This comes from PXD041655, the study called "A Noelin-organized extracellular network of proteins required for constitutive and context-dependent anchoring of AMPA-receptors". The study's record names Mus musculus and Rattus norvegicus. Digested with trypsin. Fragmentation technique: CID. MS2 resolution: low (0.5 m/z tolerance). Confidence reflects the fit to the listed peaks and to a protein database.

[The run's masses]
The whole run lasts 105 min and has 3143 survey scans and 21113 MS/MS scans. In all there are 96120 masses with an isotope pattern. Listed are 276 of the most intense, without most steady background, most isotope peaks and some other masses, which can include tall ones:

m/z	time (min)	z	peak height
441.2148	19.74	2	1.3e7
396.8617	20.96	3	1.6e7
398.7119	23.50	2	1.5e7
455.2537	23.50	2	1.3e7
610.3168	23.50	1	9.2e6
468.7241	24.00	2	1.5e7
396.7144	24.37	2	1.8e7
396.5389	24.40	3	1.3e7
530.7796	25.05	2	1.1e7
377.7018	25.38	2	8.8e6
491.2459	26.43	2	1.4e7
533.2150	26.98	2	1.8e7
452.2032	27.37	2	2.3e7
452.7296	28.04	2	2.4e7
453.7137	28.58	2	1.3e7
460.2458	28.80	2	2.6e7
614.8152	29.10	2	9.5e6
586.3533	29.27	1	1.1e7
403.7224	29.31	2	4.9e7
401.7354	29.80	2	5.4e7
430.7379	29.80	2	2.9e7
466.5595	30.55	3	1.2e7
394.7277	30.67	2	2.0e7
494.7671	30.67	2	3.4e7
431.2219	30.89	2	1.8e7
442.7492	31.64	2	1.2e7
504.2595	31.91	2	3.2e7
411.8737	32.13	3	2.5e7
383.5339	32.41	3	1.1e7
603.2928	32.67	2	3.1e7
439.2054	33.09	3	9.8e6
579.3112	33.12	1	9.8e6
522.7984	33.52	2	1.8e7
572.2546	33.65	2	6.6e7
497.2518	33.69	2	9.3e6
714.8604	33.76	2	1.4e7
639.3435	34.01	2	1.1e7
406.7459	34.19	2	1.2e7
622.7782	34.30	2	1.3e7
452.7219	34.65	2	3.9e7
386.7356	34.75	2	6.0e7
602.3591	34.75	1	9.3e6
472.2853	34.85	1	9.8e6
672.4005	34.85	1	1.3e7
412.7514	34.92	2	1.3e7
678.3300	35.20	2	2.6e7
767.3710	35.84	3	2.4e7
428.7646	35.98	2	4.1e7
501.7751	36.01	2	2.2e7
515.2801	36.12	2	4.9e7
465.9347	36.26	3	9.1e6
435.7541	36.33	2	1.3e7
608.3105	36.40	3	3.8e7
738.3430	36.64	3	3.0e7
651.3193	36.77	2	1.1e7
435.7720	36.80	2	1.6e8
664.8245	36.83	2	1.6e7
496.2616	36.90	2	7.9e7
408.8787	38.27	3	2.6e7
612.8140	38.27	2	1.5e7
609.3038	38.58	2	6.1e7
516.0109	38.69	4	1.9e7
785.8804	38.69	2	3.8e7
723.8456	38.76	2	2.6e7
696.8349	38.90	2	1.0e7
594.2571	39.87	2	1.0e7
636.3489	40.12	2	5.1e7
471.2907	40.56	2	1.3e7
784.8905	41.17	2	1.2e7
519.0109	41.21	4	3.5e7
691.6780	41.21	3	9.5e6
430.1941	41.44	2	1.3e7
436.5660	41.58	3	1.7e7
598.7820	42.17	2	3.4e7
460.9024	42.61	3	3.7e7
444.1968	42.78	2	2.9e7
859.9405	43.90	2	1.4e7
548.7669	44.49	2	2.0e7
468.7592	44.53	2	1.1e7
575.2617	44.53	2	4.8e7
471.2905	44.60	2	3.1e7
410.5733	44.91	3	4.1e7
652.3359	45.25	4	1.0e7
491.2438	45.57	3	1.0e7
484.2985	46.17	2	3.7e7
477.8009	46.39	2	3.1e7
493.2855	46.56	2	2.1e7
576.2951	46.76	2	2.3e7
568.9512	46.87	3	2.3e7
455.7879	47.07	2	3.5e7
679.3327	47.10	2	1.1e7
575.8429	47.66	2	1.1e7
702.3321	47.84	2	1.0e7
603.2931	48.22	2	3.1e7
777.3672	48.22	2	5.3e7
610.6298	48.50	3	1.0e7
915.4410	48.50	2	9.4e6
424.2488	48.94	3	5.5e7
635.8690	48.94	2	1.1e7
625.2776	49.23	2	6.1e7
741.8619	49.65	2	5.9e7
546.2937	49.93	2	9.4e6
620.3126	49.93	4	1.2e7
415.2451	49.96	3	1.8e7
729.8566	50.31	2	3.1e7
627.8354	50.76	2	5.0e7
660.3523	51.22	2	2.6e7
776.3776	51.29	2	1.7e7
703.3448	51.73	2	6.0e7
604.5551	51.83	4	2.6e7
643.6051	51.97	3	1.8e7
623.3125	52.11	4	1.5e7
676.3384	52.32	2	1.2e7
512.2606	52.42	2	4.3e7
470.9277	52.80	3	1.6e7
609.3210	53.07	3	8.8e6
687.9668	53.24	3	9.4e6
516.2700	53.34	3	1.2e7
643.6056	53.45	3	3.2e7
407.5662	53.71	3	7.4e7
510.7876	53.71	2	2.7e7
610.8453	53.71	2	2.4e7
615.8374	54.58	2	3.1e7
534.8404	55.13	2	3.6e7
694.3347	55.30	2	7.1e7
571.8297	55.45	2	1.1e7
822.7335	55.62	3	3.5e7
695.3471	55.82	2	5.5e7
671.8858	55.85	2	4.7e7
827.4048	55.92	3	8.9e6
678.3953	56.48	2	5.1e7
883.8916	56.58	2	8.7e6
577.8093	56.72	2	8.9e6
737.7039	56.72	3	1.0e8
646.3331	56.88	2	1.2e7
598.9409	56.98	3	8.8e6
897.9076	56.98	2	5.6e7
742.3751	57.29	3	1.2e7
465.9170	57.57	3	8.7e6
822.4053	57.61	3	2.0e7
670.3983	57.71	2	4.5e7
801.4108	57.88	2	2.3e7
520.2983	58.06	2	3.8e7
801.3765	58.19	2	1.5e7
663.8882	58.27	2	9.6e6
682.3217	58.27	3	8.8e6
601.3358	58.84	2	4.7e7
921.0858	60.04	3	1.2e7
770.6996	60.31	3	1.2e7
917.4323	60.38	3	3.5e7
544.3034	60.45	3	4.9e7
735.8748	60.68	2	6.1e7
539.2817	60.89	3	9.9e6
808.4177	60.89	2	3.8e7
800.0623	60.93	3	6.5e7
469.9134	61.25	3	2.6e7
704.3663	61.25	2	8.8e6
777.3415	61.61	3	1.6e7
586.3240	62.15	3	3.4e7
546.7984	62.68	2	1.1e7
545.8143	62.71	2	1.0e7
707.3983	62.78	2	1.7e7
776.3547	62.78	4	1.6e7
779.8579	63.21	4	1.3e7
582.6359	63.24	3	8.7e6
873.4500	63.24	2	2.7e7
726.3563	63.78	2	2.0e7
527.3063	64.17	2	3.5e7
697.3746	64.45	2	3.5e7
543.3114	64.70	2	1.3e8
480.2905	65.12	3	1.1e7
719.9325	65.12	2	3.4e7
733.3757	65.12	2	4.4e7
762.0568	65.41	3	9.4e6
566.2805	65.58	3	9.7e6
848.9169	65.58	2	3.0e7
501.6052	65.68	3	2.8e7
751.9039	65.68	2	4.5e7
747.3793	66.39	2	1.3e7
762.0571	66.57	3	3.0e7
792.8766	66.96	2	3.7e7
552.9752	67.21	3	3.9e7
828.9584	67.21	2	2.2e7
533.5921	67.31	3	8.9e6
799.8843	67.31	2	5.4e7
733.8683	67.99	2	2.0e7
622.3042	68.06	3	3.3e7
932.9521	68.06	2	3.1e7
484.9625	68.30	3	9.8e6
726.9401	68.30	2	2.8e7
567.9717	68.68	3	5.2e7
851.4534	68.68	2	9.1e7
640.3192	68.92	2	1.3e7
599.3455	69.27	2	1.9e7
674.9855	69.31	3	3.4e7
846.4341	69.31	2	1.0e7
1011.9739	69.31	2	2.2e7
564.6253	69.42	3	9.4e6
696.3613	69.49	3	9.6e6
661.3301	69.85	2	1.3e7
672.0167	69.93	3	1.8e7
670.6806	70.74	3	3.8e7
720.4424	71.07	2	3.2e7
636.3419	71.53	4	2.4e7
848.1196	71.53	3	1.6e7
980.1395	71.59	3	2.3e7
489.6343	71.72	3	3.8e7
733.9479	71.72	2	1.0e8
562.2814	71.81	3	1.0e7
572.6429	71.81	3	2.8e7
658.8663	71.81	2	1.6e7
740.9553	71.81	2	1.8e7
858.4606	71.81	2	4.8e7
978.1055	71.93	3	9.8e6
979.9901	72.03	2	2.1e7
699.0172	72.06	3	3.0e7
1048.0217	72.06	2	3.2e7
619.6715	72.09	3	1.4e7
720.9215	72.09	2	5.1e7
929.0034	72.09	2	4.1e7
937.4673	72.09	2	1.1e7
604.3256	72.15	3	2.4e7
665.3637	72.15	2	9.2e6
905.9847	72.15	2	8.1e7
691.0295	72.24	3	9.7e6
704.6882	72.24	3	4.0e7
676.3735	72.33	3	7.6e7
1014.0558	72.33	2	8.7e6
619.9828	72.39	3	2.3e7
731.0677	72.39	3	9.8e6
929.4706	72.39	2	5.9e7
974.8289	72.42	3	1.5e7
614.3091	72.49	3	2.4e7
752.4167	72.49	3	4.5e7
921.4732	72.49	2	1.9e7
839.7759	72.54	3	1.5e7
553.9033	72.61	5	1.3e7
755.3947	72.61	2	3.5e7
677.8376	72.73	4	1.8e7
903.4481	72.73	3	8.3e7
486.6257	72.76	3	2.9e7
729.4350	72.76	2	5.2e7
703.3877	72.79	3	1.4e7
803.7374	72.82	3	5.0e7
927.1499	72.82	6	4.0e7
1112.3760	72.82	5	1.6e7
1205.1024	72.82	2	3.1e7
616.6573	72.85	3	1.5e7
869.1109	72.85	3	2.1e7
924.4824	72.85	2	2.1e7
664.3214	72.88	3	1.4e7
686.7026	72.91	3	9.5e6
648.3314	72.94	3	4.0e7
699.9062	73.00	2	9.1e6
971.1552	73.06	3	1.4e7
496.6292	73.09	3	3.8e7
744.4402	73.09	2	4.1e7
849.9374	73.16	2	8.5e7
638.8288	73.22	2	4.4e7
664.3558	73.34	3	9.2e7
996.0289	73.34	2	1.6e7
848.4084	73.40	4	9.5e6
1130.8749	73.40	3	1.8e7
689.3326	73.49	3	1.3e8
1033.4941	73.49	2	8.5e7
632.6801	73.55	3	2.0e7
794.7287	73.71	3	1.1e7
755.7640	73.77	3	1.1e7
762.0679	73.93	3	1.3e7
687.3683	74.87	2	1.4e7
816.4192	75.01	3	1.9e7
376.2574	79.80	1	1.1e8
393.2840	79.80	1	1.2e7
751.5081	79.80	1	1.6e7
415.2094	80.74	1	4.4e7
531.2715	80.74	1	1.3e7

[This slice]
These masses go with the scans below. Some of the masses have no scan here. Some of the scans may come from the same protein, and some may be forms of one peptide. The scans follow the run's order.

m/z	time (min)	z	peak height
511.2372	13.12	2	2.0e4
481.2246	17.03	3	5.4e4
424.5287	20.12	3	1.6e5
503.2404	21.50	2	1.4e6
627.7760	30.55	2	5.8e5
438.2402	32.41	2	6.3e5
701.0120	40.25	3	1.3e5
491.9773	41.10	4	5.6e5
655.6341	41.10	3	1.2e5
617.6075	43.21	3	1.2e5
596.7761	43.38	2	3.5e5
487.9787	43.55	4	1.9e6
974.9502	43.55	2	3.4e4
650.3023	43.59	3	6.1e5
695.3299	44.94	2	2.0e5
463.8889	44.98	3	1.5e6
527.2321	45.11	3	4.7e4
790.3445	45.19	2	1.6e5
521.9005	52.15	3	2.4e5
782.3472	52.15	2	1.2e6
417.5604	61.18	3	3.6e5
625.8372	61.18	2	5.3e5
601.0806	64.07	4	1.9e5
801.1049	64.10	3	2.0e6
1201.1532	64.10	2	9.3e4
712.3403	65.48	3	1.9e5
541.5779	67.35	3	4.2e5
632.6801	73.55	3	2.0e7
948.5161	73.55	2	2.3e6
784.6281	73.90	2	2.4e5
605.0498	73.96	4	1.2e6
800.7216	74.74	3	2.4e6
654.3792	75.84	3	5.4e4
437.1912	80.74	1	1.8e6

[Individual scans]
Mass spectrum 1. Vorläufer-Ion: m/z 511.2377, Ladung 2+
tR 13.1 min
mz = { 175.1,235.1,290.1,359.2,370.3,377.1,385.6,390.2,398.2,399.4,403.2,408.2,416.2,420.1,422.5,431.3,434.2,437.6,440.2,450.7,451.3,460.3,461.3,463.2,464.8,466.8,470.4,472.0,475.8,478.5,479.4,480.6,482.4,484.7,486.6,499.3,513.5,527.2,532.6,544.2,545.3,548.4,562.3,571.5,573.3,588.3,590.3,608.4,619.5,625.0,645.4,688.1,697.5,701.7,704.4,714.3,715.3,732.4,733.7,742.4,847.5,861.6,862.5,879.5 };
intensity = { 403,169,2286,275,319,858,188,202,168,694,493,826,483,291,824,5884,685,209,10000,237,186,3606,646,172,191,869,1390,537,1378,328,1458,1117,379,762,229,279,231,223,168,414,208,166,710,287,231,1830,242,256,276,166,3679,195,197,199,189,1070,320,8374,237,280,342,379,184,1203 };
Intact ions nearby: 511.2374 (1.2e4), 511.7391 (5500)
Match: AAM[+15.9949]SGQGIDR (almost certain, 99%)
Source protein: Palmitoyl thioesterase CPT1C (Cpt1c, Q8BGD5)
Matched peaks: 175.1 [y1]; 290.1 [y2 or b3]; 359.2 [b4-H2O]; 377.1 [b4]; 403.2 [y3]; 416.2 [b5-H2O]; 431.3 [y8-H2O^2+]; 434.2 [b5]; 440.2 [y8^2+]; 460.3 [y4]; 461.3 [y4 13C]; 466.8 [y9-H2O^2+]; 475.8 [y9^2+]; 544.2 [b6-H2O]; 562.3 [b6]; 588.3 [y5]; 645.4 [y6]; 714.3 [b8-H2O]; 732.4 [y7]; 879.5 [y8]

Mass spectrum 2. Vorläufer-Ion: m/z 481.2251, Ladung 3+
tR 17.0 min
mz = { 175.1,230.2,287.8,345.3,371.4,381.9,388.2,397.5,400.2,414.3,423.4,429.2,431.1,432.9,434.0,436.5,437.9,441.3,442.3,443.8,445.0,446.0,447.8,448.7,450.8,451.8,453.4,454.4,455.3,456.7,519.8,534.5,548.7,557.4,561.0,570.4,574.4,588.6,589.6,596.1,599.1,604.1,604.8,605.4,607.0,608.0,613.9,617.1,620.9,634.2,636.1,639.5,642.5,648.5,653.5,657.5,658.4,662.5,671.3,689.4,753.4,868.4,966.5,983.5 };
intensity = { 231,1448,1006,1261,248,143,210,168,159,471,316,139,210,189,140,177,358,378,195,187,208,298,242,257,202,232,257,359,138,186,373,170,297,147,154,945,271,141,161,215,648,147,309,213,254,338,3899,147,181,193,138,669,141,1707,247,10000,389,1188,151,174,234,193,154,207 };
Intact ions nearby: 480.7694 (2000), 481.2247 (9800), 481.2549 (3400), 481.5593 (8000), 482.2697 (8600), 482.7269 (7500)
Match: KSSTSFDDDAGRR (almost certain, 99%)
Source protein: Protein piccolo (Pclo, Q9QYX7)
Matched peaks: 175.1 [y1]; 230.2 [y4^2+]; 287.8 [y5^2+]; 345.3 [y6^2+]; 388.2 [y3]; 441.3 [y4-H2O]; 519.8 [y9^2+]; 570.4 [y10^2+]; 574.4 [y5]; 613.9 [y11^2+]; 648.5 [y12-H2O^2+]; 657.5 [y12^2+]; 753.4 [b7]; 983.5 [b9]

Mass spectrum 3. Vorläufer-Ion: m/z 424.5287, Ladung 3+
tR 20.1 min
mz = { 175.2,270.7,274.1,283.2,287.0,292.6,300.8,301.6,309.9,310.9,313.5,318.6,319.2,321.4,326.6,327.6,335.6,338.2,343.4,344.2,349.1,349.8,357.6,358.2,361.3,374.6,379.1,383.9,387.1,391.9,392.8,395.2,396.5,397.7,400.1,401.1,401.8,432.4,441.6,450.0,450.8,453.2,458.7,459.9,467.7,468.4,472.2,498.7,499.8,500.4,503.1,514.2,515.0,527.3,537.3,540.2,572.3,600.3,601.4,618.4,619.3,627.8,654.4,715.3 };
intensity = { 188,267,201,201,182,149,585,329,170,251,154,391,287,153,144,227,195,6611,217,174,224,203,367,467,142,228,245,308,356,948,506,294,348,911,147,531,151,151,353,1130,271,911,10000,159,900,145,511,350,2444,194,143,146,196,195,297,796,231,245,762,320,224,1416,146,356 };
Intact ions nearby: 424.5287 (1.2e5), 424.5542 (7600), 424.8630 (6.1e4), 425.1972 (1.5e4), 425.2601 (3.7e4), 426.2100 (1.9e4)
Match: QFRGENSDYR (almost certain, 99%)
Source protein: Palmitoyl thioesterase CPT1C (Cpt1c, Q8BGD5)
Matched peaks: 338.2 [y2]; 391.9 [y6^2+]; 453.2 [y3]; 458.7 [b8-H2O^2+]; 467.7 [b8^2+]; 472.2 [b4-NH3]; 498.7 [y8^2+]; 540.2 [y4]; 572.3 [y9^2+]; 618.4 [b5]

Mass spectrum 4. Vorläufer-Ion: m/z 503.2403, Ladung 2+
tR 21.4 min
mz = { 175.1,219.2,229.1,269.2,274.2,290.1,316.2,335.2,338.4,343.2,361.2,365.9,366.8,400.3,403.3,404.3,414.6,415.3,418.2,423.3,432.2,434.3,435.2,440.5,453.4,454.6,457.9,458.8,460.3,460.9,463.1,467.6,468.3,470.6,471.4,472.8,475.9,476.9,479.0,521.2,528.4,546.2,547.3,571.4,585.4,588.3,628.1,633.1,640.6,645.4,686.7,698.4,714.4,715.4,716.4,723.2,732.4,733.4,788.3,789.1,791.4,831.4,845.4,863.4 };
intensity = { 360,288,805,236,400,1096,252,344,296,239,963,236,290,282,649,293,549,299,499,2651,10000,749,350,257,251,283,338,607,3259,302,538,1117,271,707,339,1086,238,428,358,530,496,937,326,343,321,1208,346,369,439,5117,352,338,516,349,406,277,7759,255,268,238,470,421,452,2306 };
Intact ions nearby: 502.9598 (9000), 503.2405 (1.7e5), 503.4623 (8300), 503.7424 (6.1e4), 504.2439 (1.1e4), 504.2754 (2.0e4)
Against scan 1, the neutral mass is about 15.99 Da lighter. Recurring here: that scan's y1, y3, y4, y5, y6 and y7. Moved by the same mass, divided by the ion's charge: that scan's b4 to 361.2, b5 to 418.2, b6 to 546.2, y8 to 863.4, y8^2+ to 432.2.
Match: AAMSGQGIDR (almost certain, 99%)
Source protein: Palmitoyl thioesterase CPT1C (Cpt1c, Q8BGD5)
Matched peaks: 175.1 [y1]; 274.2 [b3]; 290.1 [y2]; 343.2 [b4-H2O]; 361.2 [b4]; 403.3 [y3]; 418.2 [b5]; 423.3 [y8-H2O^2+]; 432.2 [y8^2+]; 460.3 [y4]; 467.6 [y9^2+]; 546.2 [b6]; 547.3 [b6 13C]; 588.3 [y5]; 645.4 [y6]; 698.4 [b8-H2O]; 714.4 [y7-H2O]; 716.4 [b8]; 732.4 [y7]; 733.4 [y7 13C]; 831.4 [b9]; 863.4 [y8]

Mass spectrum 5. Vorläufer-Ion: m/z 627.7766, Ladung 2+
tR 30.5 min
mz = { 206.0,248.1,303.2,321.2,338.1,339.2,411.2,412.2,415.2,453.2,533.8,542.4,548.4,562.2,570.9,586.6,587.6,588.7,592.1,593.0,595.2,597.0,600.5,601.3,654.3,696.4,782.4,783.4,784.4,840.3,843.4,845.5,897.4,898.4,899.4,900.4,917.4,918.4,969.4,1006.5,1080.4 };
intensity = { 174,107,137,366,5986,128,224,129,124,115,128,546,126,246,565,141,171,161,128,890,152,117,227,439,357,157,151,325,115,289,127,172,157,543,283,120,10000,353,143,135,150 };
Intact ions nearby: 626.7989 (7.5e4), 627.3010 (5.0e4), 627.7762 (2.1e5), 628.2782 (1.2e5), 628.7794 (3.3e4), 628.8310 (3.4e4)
Compared with scan 3, this peptide measures about 17.03 Da lighter. The peaks in common include scan 3's y2 and y3. Shifted by that mass: scan 3's b5 to 601.3.
Match: [-17.0265]-QFRGENSDYR (almost certain, 99%)
Source protein: Palmitoyl thioesterase CPT1C (Cpt1c, Q8BGD5)
Matched peaks: 321.2 [y2-NH3]; 338.1 [y2]; 453.2 [y3]; 601.3 [b5]; 654.3 [y5]; 783.4 [y6]; 840.3 [y7]; 917.4 [b8]; 918.4 [b8 13C]; 1080.4 [b9]

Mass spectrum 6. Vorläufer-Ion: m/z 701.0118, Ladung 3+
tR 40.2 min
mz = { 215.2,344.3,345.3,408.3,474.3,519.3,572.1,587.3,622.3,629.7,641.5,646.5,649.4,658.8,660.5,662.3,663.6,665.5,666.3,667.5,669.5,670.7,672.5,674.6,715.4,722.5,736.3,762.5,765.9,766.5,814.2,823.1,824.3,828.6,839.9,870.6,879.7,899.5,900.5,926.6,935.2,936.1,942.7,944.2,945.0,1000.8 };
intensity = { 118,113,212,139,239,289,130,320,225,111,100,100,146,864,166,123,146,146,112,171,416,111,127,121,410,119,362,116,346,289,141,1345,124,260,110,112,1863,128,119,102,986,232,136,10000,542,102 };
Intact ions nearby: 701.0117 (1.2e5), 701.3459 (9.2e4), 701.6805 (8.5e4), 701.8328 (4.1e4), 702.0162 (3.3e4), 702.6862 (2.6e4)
Match: TIELNSTVTDKYSAESSQK (almost certain, 99%)
Source protein: Protein piccolo (Pclo, Q9QYX7)
Matched peaks: 345.3 [y3-NH3]; 622.3 [y11^2+]; 736.3 [y7]; 765.9 [y14^2+]; 823.1 [y15^2+]; 879.7 [y16^2+]; 935.2 [y17-H2O^2+]; 944.2 [y17^2+]

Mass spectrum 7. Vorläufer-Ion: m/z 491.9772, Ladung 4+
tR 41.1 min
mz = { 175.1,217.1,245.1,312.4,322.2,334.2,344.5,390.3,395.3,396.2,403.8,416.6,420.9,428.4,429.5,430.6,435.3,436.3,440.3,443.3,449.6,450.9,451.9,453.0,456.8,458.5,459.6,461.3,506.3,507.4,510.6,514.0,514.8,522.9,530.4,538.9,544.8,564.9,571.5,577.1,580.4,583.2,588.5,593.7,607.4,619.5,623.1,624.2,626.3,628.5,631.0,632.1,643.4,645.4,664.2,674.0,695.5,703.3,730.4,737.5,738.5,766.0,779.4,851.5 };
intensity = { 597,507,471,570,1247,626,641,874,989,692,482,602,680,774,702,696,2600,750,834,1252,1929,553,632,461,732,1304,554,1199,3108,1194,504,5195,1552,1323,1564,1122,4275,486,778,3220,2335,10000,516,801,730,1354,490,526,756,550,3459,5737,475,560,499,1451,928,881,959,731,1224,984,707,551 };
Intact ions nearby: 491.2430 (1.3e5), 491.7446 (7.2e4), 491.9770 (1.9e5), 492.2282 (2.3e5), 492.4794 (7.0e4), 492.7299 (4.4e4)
Match: AM[+15.9949]DNKETDQHC[+57.0215]LALFR (almost certain, 99%)
Source protein: Palmitoyl thioesterase CPT1C (Cpt1c, Q8BGD5)
Matched peaks: 175.1 [y1]; 322.2 [y2]; 334.2 [b3]; 390.3 [y6^2+ or b10-H2O^3+]; 435.3 [y3]; 436.3 [y3 13C]; 461.3 [b8^2+]; 506.3 [y4]; 507.4 [y4 13C]; 522.9 [y8^2+]; 544.8 [y13^3+]; 580.4 [y9^2+]; 583.2 [y14^3+]; 593.7 [b10^2+]; 619.5 [y5]; 631.0 [y10^2+]; 632.1 [y15^3+]; 674.0 [b11^2+]; 695.5 [y11^2+]; 730.4 [b12^2+]; 766.0 [b13^2+]; 779.4 [y6]

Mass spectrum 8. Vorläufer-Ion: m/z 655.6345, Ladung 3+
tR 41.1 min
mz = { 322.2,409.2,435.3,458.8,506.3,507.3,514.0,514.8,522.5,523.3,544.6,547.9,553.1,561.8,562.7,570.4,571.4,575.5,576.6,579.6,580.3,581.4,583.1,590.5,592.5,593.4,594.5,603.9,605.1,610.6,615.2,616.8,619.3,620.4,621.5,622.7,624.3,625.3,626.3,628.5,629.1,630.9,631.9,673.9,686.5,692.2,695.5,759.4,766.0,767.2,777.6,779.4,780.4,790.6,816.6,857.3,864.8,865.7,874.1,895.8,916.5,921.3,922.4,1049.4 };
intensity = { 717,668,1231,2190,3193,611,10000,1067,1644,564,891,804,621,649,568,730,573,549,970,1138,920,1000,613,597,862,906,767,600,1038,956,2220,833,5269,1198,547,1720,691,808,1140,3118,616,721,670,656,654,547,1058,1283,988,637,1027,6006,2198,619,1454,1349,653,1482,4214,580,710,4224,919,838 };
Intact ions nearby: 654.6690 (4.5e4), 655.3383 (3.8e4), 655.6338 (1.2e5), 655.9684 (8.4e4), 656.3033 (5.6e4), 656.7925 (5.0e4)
Same neutral mass as scan 7, at another charge and at about the same time. The peaks in common include scan 7's y2, y3, y4, y5, y6, y9^2+, y10^2+ and y11^2+.
Match: AM[+15.9949]DNKETDQHC[+57.0215]LALFR (almost certain, 99%)
Source protein: Palmitoyl thioesterase CPT1C (Cpt1c, Q8BGD5)
Matched peaks: 322.2 [y2]; 435.3 [y3]; 458.8 [y7^2+]; 506.3 [y4]; 507.3 [y4 13C]; 580.3 [y9^2+]; 619.3 [y5]; 620.4 [y5 13C]; 630.9 [y10^2+]; 673.9 [b11^2+]; 695.5 [y11^2+]; 759.4 [y12^2+]; 766.0 [b13^2+]; 779.4 [y6]; 780.4 [y6 13C]; 816.6 [y13^2+]; 874.1 [y14^2+]; 895.8 [b15^2+]; 916.5 [y7]; 921.3 [b8]; 922.4 [b8 13C]; 1049.4 [b9]

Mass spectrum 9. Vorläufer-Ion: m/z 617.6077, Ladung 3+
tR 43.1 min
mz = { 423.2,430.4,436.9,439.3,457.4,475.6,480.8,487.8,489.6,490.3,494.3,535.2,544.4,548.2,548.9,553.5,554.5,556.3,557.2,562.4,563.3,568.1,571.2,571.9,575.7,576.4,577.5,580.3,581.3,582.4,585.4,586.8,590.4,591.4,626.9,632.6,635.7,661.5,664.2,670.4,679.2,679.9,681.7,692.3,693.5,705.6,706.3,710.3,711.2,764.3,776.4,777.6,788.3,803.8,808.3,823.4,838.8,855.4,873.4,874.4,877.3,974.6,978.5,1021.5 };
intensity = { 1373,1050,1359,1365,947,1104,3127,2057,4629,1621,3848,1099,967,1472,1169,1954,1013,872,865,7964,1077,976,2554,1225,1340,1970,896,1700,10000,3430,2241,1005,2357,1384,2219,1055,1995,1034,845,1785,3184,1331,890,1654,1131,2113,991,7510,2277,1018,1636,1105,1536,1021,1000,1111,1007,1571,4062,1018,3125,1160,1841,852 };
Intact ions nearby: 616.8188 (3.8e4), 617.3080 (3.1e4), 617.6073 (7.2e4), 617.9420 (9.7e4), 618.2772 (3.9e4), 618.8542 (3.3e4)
Match: DRGQFC[+57.0215]LTYESAM[+15.9949]TR (almost certain, 99%)
Source protein: Palmitoyl thioesterase CPT1C (Cpt1c, Q8BGD5)
Matched peaks: 423.2 [y3]; 439.3 [b7^2+ or b4-H2O]; 480.8 [b8-H2O^2+]; 487.8 [y8^2+]; 489.6 [b8^2+]; 494.3 [y4]; 544.4 [y9^2+]; 562.4 [b9-H2O^2+]; 571.2 [b9^2+]; 581.3 [y5]; 582.4 [y5 13C]; 679.2 [b11^2+]; 692.3 [y6-H2O]; 710.3 [y6]; 711.2 [y6 13C]; 764.3 [b6]; 788.3 [b13^2+]; 873.4 [y7]; 874.4 [y7 13C]; 877.3 [b7]; 978.5 [b8]

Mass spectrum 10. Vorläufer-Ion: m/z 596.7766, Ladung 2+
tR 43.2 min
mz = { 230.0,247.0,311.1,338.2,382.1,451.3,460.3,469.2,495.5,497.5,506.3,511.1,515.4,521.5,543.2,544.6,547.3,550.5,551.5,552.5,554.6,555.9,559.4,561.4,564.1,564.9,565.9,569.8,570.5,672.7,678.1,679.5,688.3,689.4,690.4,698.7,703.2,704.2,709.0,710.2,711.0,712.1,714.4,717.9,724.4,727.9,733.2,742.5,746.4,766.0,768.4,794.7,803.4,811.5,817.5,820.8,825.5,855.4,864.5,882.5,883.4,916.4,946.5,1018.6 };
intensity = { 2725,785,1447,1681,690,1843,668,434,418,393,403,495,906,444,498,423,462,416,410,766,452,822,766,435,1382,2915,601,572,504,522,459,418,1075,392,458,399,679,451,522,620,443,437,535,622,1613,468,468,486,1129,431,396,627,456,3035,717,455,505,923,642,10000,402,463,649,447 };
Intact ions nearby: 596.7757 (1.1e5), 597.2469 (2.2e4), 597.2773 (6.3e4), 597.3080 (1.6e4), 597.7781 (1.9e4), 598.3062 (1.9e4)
Match: N[+0.9840]MEEEVAITR (more likely than not, 70%)
Source protein: 2-oxoglutarate dehydrogenase complex component E1 (Ogdh, Q60597), if the peptide is right
Matched peaks: 230.0 [b2-NH3]; 247.0 [b2]; 460.3 [y4]; 559.4 [y5]; 688.3 [y6]; 689.4 [y6 13C]; 733.2 [b6]; 817.5 [y7]; 946.5 [y8]; 1018.6 [b9]

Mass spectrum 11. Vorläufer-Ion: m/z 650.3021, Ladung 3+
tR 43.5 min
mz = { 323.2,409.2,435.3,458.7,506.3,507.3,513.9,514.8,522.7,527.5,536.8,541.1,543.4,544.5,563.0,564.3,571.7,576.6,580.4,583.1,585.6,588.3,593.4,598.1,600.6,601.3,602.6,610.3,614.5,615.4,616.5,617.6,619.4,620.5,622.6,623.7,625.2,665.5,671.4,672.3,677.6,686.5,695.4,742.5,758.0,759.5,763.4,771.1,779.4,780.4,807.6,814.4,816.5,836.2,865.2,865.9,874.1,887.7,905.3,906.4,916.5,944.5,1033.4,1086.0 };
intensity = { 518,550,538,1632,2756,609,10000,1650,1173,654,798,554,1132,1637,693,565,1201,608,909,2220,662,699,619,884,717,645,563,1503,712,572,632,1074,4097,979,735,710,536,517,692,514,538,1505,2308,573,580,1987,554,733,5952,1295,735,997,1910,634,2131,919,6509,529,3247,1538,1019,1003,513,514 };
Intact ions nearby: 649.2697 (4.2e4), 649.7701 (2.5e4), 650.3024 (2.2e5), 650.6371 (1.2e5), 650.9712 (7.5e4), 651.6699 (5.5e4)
Against scan 7, this peptide measures about 16.00 Da lighter. Shared peaks include scan 7's y3, y4, y5, y6, y8^2+, y9^2+, y11^2+ and y14^3+. Shifted by that mass, divided by the ion's charge: scan 7's b13^2+ to 758.0.
Match: AMDNKETDQHC[+57.0215]LALFR (almost certain, 99%)
Source protein: Palmitoyl thioesterase CPT1C (Cpt1c, Q8BGD5)
Matched peaks: 435.3 [y3]; 458.7 [y7^2+]; 506.3 [y4]; 507.3 [y4 13C]; 522.7 [y8^2+]; 580.4 [y9^2+]; 583.1 [y14^3+]; 619.4 [y5]; 620.5 [y5 13C]; 686.5 [y11-H2O^2+]; 695.4 [y11^2+]; 758.0 [b13^2+]; 759.5 [y12^2+]; 779.4 [y6]; 780.4 [y6 13C]; 814.4 [b14^2+]; 816.5 [y13^2+]; 874.1 [y14^2+]; 905.3 [b8]; 906.4 [b8 13C]; 916.5 [y7]; 1033.4 [b9]

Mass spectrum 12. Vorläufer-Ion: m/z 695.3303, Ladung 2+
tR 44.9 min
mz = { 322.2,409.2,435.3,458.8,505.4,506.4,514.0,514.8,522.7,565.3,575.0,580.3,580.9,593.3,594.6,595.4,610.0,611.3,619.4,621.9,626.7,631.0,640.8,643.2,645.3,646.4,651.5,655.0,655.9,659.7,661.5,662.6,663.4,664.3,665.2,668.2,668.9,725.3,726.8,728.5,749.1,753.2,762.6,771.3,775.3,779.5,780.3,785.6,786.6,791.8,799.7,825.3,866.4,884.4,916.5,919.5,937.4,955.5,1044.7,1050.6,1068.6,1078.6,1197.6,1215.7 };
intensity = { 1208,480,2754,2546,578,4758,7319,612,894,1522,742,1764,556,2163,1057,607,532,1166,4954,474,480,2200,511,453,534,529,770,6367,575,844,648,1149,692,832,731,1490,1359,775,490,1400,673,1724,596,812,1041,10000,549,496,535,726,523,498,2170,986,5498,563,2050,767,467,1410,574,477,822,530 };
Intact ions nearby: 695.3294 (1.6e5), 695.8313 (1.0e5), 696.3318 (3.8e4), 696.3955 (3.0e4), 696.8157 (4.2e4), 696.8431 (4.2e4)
Relative to scan 11, the neutral mass is about 559.24 Da lighter. Recurring here: that scan's y3, y4, y5, y6, y7, y7^2+, y8^2+ and y9^2+.
Match: ETDQHC[+57.0215]LALFR (almost certain, 99%)
Source protein: Palmitoyl thioesterase CPT1C (Cpt1c, Q8BGD5)
Matched peaks: 322.2 [y2]; 435.3 [y3]; 458.8 [y7^2+]; 506.4 [y4]; 522.7 [y8^2+]; 580.3 [y9^2+]; 593.3 [b5-H2O]; 611.3 [b5]; 619.4 [y5]; 631.0 [y10^2+]; 753.2 [b6-H2O]; 771.3 [b6]; 779.5 [y6]; 780.3 [y6 13C]; 866.4 [b7-H2O]; 884.4 [b7]; 916.5 [y7]; 937.4 [b8-H2O]; 955.5 [b8]; 1044.7 [y8]; 1068.6 [b9]; 1197.6 [b10-H2O]; 1215.7 [b10]

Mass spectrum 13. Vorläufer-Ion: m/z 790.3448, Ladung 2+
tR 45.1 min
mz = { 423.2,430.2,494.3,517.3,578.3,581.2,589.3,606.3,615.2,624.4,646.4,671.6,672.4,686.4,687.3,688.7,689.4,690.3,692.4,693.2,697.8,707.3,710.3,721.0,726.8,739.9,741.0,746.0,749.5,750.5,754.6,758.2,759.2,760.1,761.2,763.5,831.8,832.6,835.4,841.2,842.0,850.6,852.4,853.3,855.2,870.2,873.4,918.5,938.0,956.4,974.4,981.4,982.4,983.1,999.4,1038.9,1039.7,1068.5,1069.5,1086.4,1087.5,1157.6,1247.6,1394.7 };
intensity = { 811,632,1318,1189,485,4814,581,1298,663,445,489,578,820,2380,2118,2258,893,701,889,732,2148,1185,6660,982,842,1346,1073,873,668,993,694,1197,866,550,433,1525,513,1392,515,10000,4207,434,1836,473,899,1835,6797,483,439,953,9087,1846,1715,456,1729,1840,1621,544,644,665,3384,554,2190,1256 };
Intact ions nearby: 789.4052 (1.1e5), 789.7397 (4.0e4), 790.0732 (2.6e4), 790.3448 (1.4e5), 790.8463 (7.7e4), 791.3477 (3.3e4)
Relative to scan 9, this peptide measures about 271.13 Da lighter. Shared peaks include scan 9's y3, y4, y5, y6 and y7. Moved by the same mass: scan 9's b7 to 606.3 (b5 here), b8 to 707.3 (b6 here).
Match: GQFC[+57.0215]LTYESAM[+15.9949]TR (almost certain, 99%)
Source protein: Palmitoyl thioesterase CPT1C (Cpt1c, Q8BGD5)
Matched peaks: 423.2 [y3]; 494.3 [y4]; 578.3 [a5]; 581.2 [y5]; 589.3 [b5-NH3]; 606.3 [b5]; 624.4 [y10^2+]; 692.4 [y6-H2O]; 697.8 [y11^2+]; 707.3 [b6]; 710.3 [y6]; 852.4 [b7-H2O]; 873.4 [y7]; 956.4 [y8-H2O]; 974.4 [y8]; 981.4 [b8-H2O]; 999.4 [b8]; 1068.5 [b9-H2O]; 1086.4 [b9]; 1087.5 [y9]; 1157.6 [b10]; 1247.6 [y10]; 1394.7 [y11]

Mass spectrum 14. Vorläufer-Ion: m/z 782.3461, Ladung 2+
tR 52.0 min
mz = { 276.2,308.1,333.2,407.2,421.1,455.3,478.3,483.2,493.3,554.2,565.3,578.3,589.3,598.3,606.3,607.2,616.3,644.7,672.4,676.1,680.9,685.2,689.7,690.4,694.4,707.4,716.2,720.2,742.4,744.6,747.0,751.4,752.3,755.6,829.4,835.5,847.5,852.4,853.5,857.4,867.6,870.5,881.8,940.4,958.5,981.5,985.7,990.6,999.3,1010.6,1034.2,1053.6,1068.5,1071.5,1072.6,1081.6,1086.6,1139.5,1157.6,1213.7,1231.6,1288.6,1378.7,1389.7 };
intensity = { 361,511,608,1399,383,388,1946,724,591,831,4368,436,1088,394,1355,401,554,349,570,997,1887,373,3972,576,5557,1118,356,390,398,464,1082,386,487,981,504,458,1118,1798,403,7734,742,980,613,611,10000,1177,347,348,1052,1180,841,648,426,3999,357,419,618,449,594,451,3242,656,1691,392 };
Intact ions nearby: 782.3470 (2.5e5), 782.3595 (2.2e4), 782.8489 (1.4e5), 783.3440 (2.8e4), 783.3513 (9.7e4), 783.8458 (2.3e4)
Relative to scan 13, this peptide measures about 16.00 Da lighter. Recurring here: that scan's b5, b6, b8, b9 and b10. Moved by the same mass: that scan's y3 to 407.2, y4 to 478.3, y5 to 565.3, y6 to 694.4, y7 to 857.4.
Match: GQFC[+57.0215]LTYESAMTR (almost certain, 99%)
Source protein: Palmitoyl thioesterase CPT1C (Cpt1c, Q8BGD5)
Matched peaks: 276.2 [y2]; 333.2 [b3]; 407.2 [y3]; 478.3 [y4]; 493.3 [b4]; 565.3 [y5]; 578.3 [a5]; 589.3 [b5-NH3]; 606.3 [b5]; 607.2 [b5 13C]; 616.3 [y10^2+]; 680.9 [y11-H2O^2+]; 689.7 [y11^2+]; 694.4 [y6]; 707.4 [b6]; 852.4 [b7-H2O]; 857.4 [y7]; 870.5 [b7]; 940.4 [y8-H2O]; 958.5 [y8]; 981.5 [b8-H2O]; 999.3 [b8]; 1053.6 [y9-H2O]; 1068.5 [b9-H2O]; 1071.5 [y9]; 1072.6 [y9 13C]; 1086.6 [b9]; 1139.5 [b10-H2O]; 1157.6 [b10]; 1213.7 [y10-H2O]; 1231.6 [y10]; 1288.6 [b11]; 1378.7 [y11]; 1389.7 [b12]

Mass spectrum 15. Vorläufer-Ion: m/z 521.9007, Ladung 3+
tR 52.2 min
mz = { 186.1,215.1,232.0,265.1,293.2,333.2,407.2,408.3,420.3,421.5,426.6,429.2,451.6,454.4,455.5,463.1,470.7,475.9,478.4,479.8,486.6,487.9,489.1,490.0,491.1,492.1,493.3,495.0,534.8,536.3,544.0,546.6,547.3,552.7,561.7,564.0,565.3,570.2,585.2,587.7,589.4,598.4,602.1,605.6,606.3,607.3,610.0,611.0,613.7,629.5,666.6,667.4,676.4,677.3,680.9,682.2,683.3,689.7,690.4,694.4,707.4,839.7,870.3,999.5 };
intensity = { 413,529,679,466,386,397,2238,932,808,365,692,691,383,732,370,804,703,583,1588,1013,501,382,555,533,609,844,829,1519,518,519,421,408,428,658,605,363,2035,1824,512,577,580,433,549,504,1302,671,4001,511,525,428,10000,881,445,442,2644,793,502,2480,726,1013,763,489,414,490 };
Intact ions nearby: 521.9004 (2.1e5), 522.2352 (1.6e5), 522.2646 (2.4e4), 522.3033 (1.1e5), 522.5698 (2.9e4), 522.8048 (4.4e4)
The same neutral mass as scan 14, at another charge and at about the same time. Recurring here: that scan's b6, b7, b8, y3, y4, y5, y6 and y11^2+.
Match: GQFC[+57.0215]LTYESAMTR (almost certain, 99%)
Source protein: Palmitoyl thioesterase CPT1C (Cpt1c, Q8BGD5)
Matched peaks: 186.1 [b2]; 333.2 [b3]; 407.2 [y3]; 420.3 [y7-H2O^2+]; 429.2 [y7^2+]; 478.4 [y4]; 479.8 [y8^2+]; 536.3 [y9^2+]; 547.3 [y5-H2O]; 565.3 [y5]; 570.2 [b10-H2O^2+]; 606.3 [b5]; 680.9 [y11-H2O^2+]; 689.7 [y11^2+]; 694.4 [y6]; 707.4 [b6]; 870.3 [b7]; 999.5 [b8]

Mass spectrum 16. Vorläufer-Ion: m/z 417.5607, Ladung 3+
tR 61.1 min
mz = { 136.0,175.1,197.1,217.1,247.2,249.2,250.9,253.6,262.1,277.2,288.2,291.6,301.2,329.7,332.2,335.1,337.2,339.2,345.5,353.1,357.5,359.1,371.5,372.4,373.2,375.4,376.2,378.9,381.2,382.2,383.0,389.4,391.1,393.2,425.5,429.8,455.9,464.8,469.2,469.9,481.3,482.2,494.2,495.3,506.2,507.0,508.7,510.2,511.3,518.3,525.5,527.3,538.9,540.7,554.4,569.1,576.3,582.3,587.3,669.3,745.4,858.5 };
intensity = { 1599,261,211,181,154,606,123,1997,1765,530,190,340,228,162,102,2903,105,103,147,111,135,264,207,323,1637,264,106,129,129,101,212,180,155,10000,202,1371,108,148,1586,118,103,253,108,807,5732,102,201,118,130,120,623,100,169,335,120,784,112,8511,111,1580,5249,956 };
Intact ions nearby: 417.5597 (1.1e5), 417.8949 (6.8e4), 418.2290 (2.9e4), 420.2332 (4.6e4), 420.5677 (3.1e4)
Match: HLFALYIMSR (almost certain, 99%)
Source protein: Palmitoyl thioesterase CPT1C (Cpt1c, Q8BGD5)
Matched peaks: 136.0 [Imm-Y]; 175.1 [y1]; 197.1 [y3^2+]; 253.6 [y4^2+]; 262.1 [y2]; 291.6 [b5^2+]; 335.1 [y5^2+]; 373.2 [b6^2+]; 393.2 [y3]; 429.8 [b7^2+]; 469.2 [b4]; 495.3 [b8^2+]; 506.2 [y4]; 582.3 [b5]; 669.3 [y5]; 745.4 [b6]; 858.5 [b7]

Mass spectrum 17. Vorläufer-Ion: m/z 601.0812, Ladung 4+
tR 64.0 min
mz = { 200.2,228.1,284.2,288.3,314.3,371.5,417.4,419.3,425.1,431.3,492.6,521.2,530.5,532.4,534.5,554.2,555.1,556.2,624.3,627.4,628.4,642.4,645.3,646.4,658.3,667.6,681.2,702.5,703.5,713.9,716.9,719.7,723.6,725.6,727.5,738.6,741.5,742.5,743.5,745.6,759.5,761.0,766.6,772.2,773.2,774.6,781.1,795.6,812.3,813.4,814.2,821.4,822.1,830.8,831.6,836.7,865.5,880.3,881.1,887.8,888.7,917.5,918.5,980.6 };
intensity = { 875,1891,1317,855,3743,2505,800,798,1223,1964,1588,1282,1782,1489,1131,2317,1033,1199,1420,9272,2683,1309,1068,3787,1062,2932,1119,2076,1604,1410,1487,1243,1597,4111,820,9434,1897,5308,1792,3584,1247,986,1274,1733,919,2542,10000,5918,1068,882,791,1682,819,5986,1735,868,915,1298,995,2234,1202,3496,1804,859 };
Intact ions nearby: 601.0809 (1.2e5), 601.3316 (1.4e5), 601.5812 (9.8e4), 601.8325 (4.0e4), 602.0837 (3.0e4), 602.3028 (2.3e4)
Match: NITLSLVANPSHLEAVDPVVQGK (almost certain, 99%)
Source protein: 2-oxoglutarate dehydrogenase-like, mitochondrial (Ogdhl, B2RXT3)
Matched peaks: 200.2 [a2]; 228.1 [b2]; 314.3 [y6^2+ or y3-H2O]; 431.3 [y4]; 530.5 [y5]; 556.2 [b11^2+]; 624.3 [b12^2+ or b6-H2O]; 627.4 [y6]; 628.4 [y6 13C]; 642.4 [b6]; 646.4 [y12^2+]; 725.6 [y21^3+]; 738.6 [y14^2+]; 741.5 [b7]; 742.5 [y7]; 743.5 [y7 13C]; 745.6 [b14^2+]; 772.2 [b15-H2O^2+]; 781.1 [b15^2+]; 795.6 [y15^2+]; 830.8 [b16^2+ or y16^2+]; 980.6 [y19^2+]

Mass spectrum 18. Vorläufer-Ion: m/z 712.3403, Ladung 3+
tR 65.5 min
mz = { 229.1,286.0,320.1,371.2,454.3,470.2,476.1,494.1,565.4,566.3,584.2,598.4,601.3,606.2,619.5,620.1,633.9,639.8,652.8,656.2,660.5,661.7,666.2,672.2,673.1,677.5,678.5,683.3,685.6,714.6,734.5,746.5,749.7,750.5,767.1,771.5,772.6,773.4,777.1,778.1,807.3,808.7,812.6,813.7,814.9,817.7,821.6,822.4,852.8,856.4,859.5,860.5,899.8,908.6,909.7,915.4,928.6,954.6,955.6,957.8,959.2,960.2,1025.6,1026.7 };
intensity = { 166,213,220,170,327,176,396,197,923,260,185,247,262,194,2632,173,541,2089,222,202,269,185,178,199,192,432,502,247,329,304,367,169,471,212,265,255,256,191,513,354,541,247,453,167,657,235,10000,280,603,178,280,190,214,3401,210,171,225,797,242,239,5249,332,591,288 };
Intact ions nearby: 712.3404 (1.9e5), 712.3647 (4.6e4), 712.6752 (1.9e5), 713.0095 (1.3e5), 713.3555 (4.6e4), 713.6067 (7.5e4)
Match: SMTC[+71.0371]PSTGLEEDVLFHIGK (highly likely, 90%)
Source protein: 2-oxoglutarate dehydrogenase complex component E1 (Ogdh, Q60597)
Matched peaks: 320.1 [b3]; 454.3 [y4]; 601.3 [y5]; 639.8 [y17^3+]; 714.6 [y6]; 821.6 [y15^2+]; 908.6 [y16^2+]; 928.6 [y8]; 959.2 [y17^2+]

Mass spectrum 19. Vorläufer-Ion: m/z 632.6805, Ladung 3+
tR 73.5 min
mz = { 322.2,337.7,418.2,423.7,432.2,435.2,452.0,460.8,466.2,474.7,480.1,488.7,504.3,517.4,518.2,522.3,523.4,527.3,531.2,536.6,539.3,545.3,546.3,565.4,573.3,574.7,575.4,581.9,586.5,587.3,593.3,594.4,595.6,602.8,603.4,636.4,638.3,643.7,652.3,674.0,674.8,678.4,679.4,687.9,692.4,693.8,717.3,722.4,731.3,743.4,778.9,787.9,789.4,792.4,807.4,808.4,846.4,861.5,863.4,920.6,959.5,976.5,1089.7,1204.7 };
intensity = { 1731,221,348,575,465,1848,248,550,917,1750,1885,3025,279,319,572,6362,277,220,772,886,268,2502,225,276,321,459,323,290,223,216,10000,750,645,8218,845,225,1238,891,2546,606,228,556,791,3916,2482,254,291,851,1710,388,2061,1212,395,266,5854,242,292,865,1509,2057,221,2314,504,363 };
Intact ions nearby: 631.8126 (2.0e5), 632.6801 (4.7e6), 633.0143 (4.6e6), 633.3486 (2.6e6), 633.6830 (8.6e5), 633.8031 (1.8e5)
Match: LGQHIENALLDVASLFR (almost certain, 99%)
Source protein: Palmitoyl thioesterase CPT1C (Cpt1c, Q8BGD5)
Matched peaks: 322.2 [y2]; 432.2 [b8^2+]; 435.2 [y3]; 460.8 [y8^2+]; 488.7 [b9^2+]; 504.3 [y4-H2O]; 517.4 [y9^2+]; 522.3 [y4]; 523.4 [y4 13C]; 536.6 [b10-H2O^2+ or b10-NH3^2+]; 545.3 [b10^2+]; 575.4 [y5-H2O]; 593.3 [y5]; 594.4 [y5 13C]; 602.8 [b11^2+]; 652.3 [b12^2+]; 678.4 [b6]; 687.9 [b13^2+]; 692.4 [y6]; 731.3 [b14^2+ or y13^2+]; 778.9 [b15-H2O^2+]; 787.9 [b15^2+]; 789.4 [y7-H2O]; 792.4 [b7]; 807.4 [y7]; 808.4 [y7 13C]; 846.4 [b8-NH3]; 861.5 [b16^2+]; 863.4 [b8 or y15^2+]; 920.6 [y8]; 959.5 [b9-NH3]; 976.5 [b9]; 1089.7 [b10]; 1204.7 [b11]

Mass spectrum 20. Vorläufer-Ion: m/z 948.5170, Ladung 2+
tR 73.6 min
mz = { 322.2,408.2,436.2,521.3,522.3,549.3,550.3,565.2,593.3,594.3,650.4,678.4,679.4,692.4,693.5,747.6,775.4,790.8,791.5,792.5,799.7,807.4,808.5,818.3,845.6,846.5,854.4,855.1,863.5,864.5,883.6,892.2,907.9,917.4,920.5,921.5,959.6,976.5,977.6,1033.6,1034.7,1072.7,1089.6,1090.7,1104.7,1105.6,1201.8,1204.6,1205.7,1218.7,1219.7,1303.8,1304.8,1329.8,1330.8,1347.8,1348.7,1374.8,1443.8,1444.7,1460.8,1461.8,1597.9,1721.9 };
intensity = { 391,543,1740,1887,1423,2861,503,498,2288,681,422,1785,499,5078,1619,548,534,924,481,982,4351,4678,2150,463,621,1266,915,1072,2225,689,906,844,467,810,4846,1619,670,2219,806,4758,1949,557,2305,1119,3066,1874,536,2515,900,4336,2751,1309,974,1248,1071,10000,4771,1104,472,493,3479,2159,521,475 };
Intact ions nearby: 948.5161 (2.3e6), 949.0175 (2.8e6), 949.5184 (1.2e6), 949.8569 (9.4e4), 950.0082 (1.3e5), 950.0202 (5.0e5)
The same neutral mass as scan 19, in a different charge state and at about the same time. Shared peaks include scan 19's b10, b11, y2, y4, y5, y6, y7 and y8.
Match: LGQHIENALLDVASLFR (almost certain, 99%)
Source protein: Palmitoyl thioesterase CPT1C (Cpt1c, Q8BGD5)
Matched peaks: 322.2 [y2]; 408.2 [a4]; 436.2 [b4]; 521.3 [a5]; 522.3 [y4]; 549.3 [b5]; 550.3 [b5 13C]; 593.3 [y5]; 594.3 [y5 13C]; 650.4 [a6]; 678.4 [b6]; 679.4 [b6 13C]; 692.4 [y6]; 693.5 [y6 13C]; 775.4 [b7-NH3]; 792.5 [b7]; 799.7 [y14^2+]; 807.4 [y7]; 808.5 [y7 13C]; 846.5 [b8-NH3]; 863.5 [b8]; 864.5 [b8 13C]; 892.2 [y16^2+]; 920.5 [y8]; 921.5 [y8 13C]; 959.6 [b9-NH3]; 976.5 [b9]; 977.6 [b9 13C]; 1033.6 [y9]; 1034.7 [y9 13C]; 1072.7 [b10-NH3]; 1089.6 [b10]; 1090.7 [b10 13C]; 1104.7 [y10]; 1105.6 [y10 13C]; 1201.8 [y11-NH3]; 1204.6 [b11]; 1205.7 [b11 13C]; 1218.7 [y11]; 1219.7 [y11 13C]; 1303.8 [b12]; 1304.8 [b12 13C]; 1329.8 [y12-H2O]; 1330.8 [y12-H2O 13C]; 1347.8 [y12]; 1348.7 [y12 13C]; 1374.8 [b13]; 1444.7 [b14-NH3]; 1460.8 [y13]; 1597.9 [y14]; 1721.9 [b16]

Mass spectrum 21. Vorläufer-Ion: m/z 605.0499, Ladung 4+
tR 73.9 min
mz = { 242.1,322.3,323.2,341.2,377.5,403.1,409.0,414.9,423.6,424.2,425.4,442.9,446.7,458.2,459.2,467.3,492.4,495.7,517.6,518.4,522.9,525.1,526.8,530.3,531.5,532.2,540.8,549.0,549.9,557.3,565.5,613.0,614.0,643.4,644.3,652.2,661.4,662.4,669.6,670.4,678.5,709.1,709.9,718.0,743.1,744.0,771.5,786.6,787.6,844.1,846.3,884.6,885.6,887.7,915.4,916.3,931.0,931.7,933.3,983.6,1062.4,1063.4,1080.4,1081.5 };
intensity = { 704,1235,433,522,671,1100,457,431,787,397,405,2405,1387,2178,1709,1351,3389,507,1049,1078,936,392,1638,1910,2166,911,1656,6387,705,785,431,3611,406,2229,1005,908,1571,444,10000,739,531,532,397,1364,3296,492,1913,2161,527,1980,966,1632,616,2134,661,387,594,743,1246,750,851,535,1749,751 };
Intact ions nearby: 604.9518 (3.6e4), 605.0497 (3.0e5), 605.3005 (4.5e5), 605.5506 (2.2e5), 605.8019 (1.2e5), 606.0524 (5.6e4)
Match: C[+57.0215]C[+57.0215]HVSSDSFIQLVLQLAHFR (almost certain, 99%)
Source protein: Palmitoyl thioesterase CPT1C (Cpt1c, Q8BGD5)
Matched peaks: 322.3 [y2 or y5^2+]; 442.9 [y7^2+]; 446.7 [y11^3+]; 458.2 [b3]; 459.2 [y3]; 467.3 [b8^2+]; 492.4 [y8^2+]; 530.3 [y4]; 540.8 [b9^2+]; 549.0 [y9^2+]; 557.3 [b4]; 613.0 [y10^2+]; 643.4 [y5]; 661.4 [b11^2+]; 669.6 [y11^2+]; 718.0 [b12^2+]; 743.1 [y12^2+]; 771.5 [y6]; 786.6 [y13^2+]; 844.1 [y14^2+]; 846.3 [b7]; 884.6 [y7]; 885.6 [y7 13C]; 887.7 [y15^2+]; 915.4 [b8-H2O]; 916.3 [b8-H2O 13C]; 931.0 [y16^2+]; 933.3 [b8]; 983.6 [y8]; 1062.4 [b9-H2O]; 1063.4 [b9-H2O 13C]; 1080.4 [b9]; 1081.5 [b9 13C]

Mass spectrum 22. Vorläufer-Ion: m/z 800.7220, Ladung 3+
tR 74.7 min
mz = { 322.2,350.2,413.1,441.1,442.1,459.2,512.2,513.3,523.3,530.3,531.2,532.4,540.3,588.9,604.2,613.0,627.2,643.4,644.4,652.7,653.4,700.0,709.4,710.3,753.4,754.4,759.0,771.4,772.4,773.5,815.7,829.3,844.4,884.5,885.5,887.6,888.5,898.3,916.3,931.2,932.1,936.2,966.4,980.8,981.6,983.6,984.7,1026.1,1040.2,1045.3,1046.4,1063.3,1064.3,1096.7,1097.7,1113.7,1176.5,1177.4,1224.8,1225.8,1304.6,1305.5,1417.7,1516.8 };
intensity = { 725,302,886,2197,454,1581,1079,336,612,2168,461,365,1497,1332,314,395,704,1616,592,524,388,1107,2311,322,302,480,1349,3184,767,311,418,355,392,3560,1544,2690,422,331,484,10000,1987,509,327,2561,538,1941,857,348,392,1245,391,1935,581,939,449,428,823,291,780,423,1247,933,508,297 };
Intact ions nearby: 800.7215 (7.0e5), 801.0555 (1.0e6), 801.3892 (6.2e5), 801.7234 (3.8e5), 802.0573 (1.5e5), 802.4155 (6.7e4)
Relative to scan 21, the neutral mass is about 17.03 Da lighter. Recurring here: that scan's y4, y5, y6, y7, y8, y10^2+, y15^2+ and y16^2+. Moved by the same mass: that scan's b3 to 441.1, b4 to 540.3, b7 to 829.3, b8 to 916.3, b9 to 1063.3.
Match: C[+39.9949]C[+57.0215]HVSSDSFIQLVLQLAHFR (more likely than not, 75%)
Source protein: Palmitoyl thioesterase CPT1C (Cpt1c, Q8BGD5), if the peptide is right
Matched peaks: 413.1 [a3]; 441.1 [b3]; 442.1 [b3 13C]; 459.2 [y3]; 512.2 [a4]; 530.3 [y4]; 531.2 [y4 13C]; 540.3 [b4]; 588.9 [b10^2+]; 613.0 [y10^2+]; 627.2 [b5]; 643.4 [y5]; 644.4 [y5 13C]; 652.7 [b11^2+]; 700.0 [y18^3+]; 709.4 [b12^2+]; 754.4 [y6-NH3]; 759.0 [b13^2+]; 771.4 [y6]; 772.4 [y6 13C]; 829.3 [b7]; 884.5 [y7]; 885.5 [y7 13C]; 887.6 [y15^2+]; 898.3 [b8-H2O]; 916.3 [b8]; 931.2 [y16^2+]; 936.2 [b16^2+]; 980.8 [y17^2+]; 983.6 [y8]; 984.7 [y8 13C]; 1045.3 [b9-H2O]; 1046.4 [b9-H2O 13C]; 1063.3 [b9]; 1064.3 [b9 13C]; 1096.7 [y9]; 1097.7 [y9 13C]; 1113.7 [b19^2+]; 1176.5 [b10]; 1177.4 [b10 13C]; 1224.8 [y10]; 1225.8 [y10 13C]; 1304.6 [b11]; 1305.5 [b11 13C]; 1417.7 [b12]; 1516.8 [b13]

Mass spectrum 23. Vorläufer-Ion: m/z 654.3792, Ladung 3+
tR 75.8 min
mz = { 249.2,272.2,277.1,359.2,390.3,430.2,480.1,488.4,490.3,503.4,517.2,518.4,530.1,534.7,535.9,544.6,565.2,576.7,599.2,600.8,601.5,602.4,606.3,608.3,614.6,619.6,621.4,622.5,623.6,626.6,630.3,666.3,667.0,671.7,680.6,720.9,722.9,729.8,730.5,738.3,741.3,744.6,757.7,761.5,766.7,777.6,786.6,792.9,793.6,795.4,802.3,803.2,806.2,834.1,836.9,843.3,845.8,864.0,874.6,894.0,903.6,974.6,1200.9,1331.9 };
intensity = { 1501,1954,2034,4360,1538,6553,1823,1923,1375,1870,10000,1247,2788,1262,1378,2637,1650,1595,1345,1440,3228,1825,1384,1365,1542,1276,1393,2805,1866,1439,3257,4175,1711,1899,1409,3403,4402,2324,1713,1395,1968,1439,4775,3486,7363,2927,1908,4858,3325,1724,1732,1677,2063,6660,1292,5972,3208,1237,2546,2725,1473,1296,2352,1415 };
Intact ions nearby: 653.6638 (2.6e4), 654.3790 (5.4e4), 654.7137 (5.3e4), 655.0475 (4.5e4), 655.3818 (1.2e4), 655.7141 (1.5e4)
Match: YLLLFPNLLLMLSASPR (almost certain, 99%)
Source protein: Rho guanine nucleotide exchange factor 7 (Arhgef7, Q9ES28)
Matched peaks: 249.2 [a2]; 272.2 [y2]; 277.1 [b2]; 359.2 [y3]; 390.3 [b3]; 430.2 [y4]; 503.4 [b4]; 517.2 [y5]; 518.4 [y5 13C]; 544.6 [b9^2+]; 600.8 [b10^2+]; 608.3 [y11^2+]; 630.3 [y6]; 666.3 [b11^2+]; 722.9 [b12^2+]; 729.8 [y13^2+]; 757.7 [b13-H2O^2+]; 761.5 [y7]; 766.7 [b13^2+]; 777.6 [y14-H2O^2+]; 786.6 [y14^2+]; 792.9 [b14-H2O^2+]; 802.3 [b14^2+]; 843.3 [y15^2+]; 845.8 [b15^2+]; 874.6 [y8]; 894.0 [b16^2+]; 974.6 [b8]; 1200.9 [b10]; 1331.9 [b11]

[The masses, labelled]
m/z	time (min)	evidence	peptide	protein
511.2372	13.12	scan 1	AAM[+15.9949]SGQGIDR	Cpt1c
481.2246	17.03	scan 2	KSSTSFDDDAGRR	Pclo
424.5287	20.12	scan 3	QFRGENSDYR	Cpt1c
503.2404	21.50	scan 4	AAMSGQGIDR	Cpt1c
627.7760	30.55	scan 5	[-17.0265]-QFRGENSDYR	Cpt1c
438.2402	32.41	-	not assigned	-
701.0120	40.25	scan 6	TIELNSTVTDKYSAESSQK	Pclo
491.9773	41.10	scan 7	AM[+15.9949]DNKETDQHC[+57.0215]LALFR	Cpt1c
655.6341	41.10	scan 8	AM[+15.9949]DNKETDQHC[+57.0215]LALFR	Cpt1c
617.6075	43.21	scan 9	DRGQFC[+57.0215]LTYESAM[+15.9949]TR	Cpt1c
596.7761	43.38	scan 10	N[+0.9840]MEEEVAITR (uncertain)	Ogdh, if the peptide is right
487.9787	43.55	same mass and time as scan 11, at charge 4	AMDNKETDQHC[+57.0215]LALFR	Cpt1c
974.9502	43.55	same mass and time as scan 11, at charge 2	AMDNKETDQHC[+57.0215]LALFR	Cpt1c
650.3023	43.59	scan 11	AMDNKETDQHC[+57.0215]LALFR	Cpt1c
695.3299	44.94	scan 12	ETDQHC[+57.0215]LALFR	Cpt1c
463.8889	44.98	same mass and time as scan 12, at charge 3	ETDQHC[+57.0215]LALFR	Cpt1c
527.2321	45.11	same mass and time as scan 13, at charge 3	GQFC[+57.0215]LTYESAM[+15.9949]TR	Cpt1c
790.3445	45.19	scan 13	GQFC[+57.0215]LTYESAM[+15.9949]TR	Cpt1c
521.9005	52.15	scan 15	GQFC[+57.0215]LTYESAMTR	Cpt1c
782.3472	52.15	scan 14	GQFC[+57.0215]LTYESAMTR	Cpt1c
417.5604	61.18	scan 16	HLFALYIMSR	Cpt1c
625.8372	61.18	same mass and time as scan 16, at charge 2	HLFALYIMSR	Cpt1c
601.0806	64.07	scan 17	NITLSLVANPSHLEAVDPVVQGK	Ogdhl
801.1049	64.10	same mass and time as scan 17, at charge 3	NITLSLVANPSHLEAVDPVVQGK	Ogdhl
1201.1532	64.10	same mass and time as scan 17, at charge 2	NITLSLVANPSHLEAVDPVVQGK	Ogdhl
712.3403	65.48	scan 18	SMTC[+71.0371]PSTGLEEDVLFHIGK	Ogdh
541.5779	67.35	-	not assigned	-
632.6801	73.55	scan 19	LGQHIENALLDVASLFR	Cpt1c
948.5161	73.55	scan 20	LGQHIENALLDVASLFR	Cpt1c
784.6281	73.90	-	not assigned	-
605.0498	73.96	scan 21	C[+57.0215]C[+57.0215]HVSSDSFIQLVLQLAHFR	Cpt1c
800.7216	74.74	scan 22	C[+39.9949]C[+57.0215]HVSSDSFIQLVLQLAHFR (uncertain)	Cpt1c, if the peptide is right
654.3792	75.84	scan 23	YLLLFPNLLLMLSASPR	Arhgef7
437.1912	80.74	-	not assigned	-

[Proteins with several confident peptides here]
- Scans 1, 3, 4, 5, 7, 8, 9, 11, 12, 13, 14, 15, 16, 19, 20 and 21: 9 peptides of Palmitoyl thioesterase CPT1C (Cpt1c, Q8BGD5). These scans cover residues 557-591, 614-629, 641-660, 745-761 and 769-778 of its 798 residues. Scan 22 may belong here too.
- Scans 2 and 6: 2 peptides of Protein piccolo (Pclo, Q9QYX7). These scans cover residues 1549-1561 and 1604-1622 of its 5068 residues.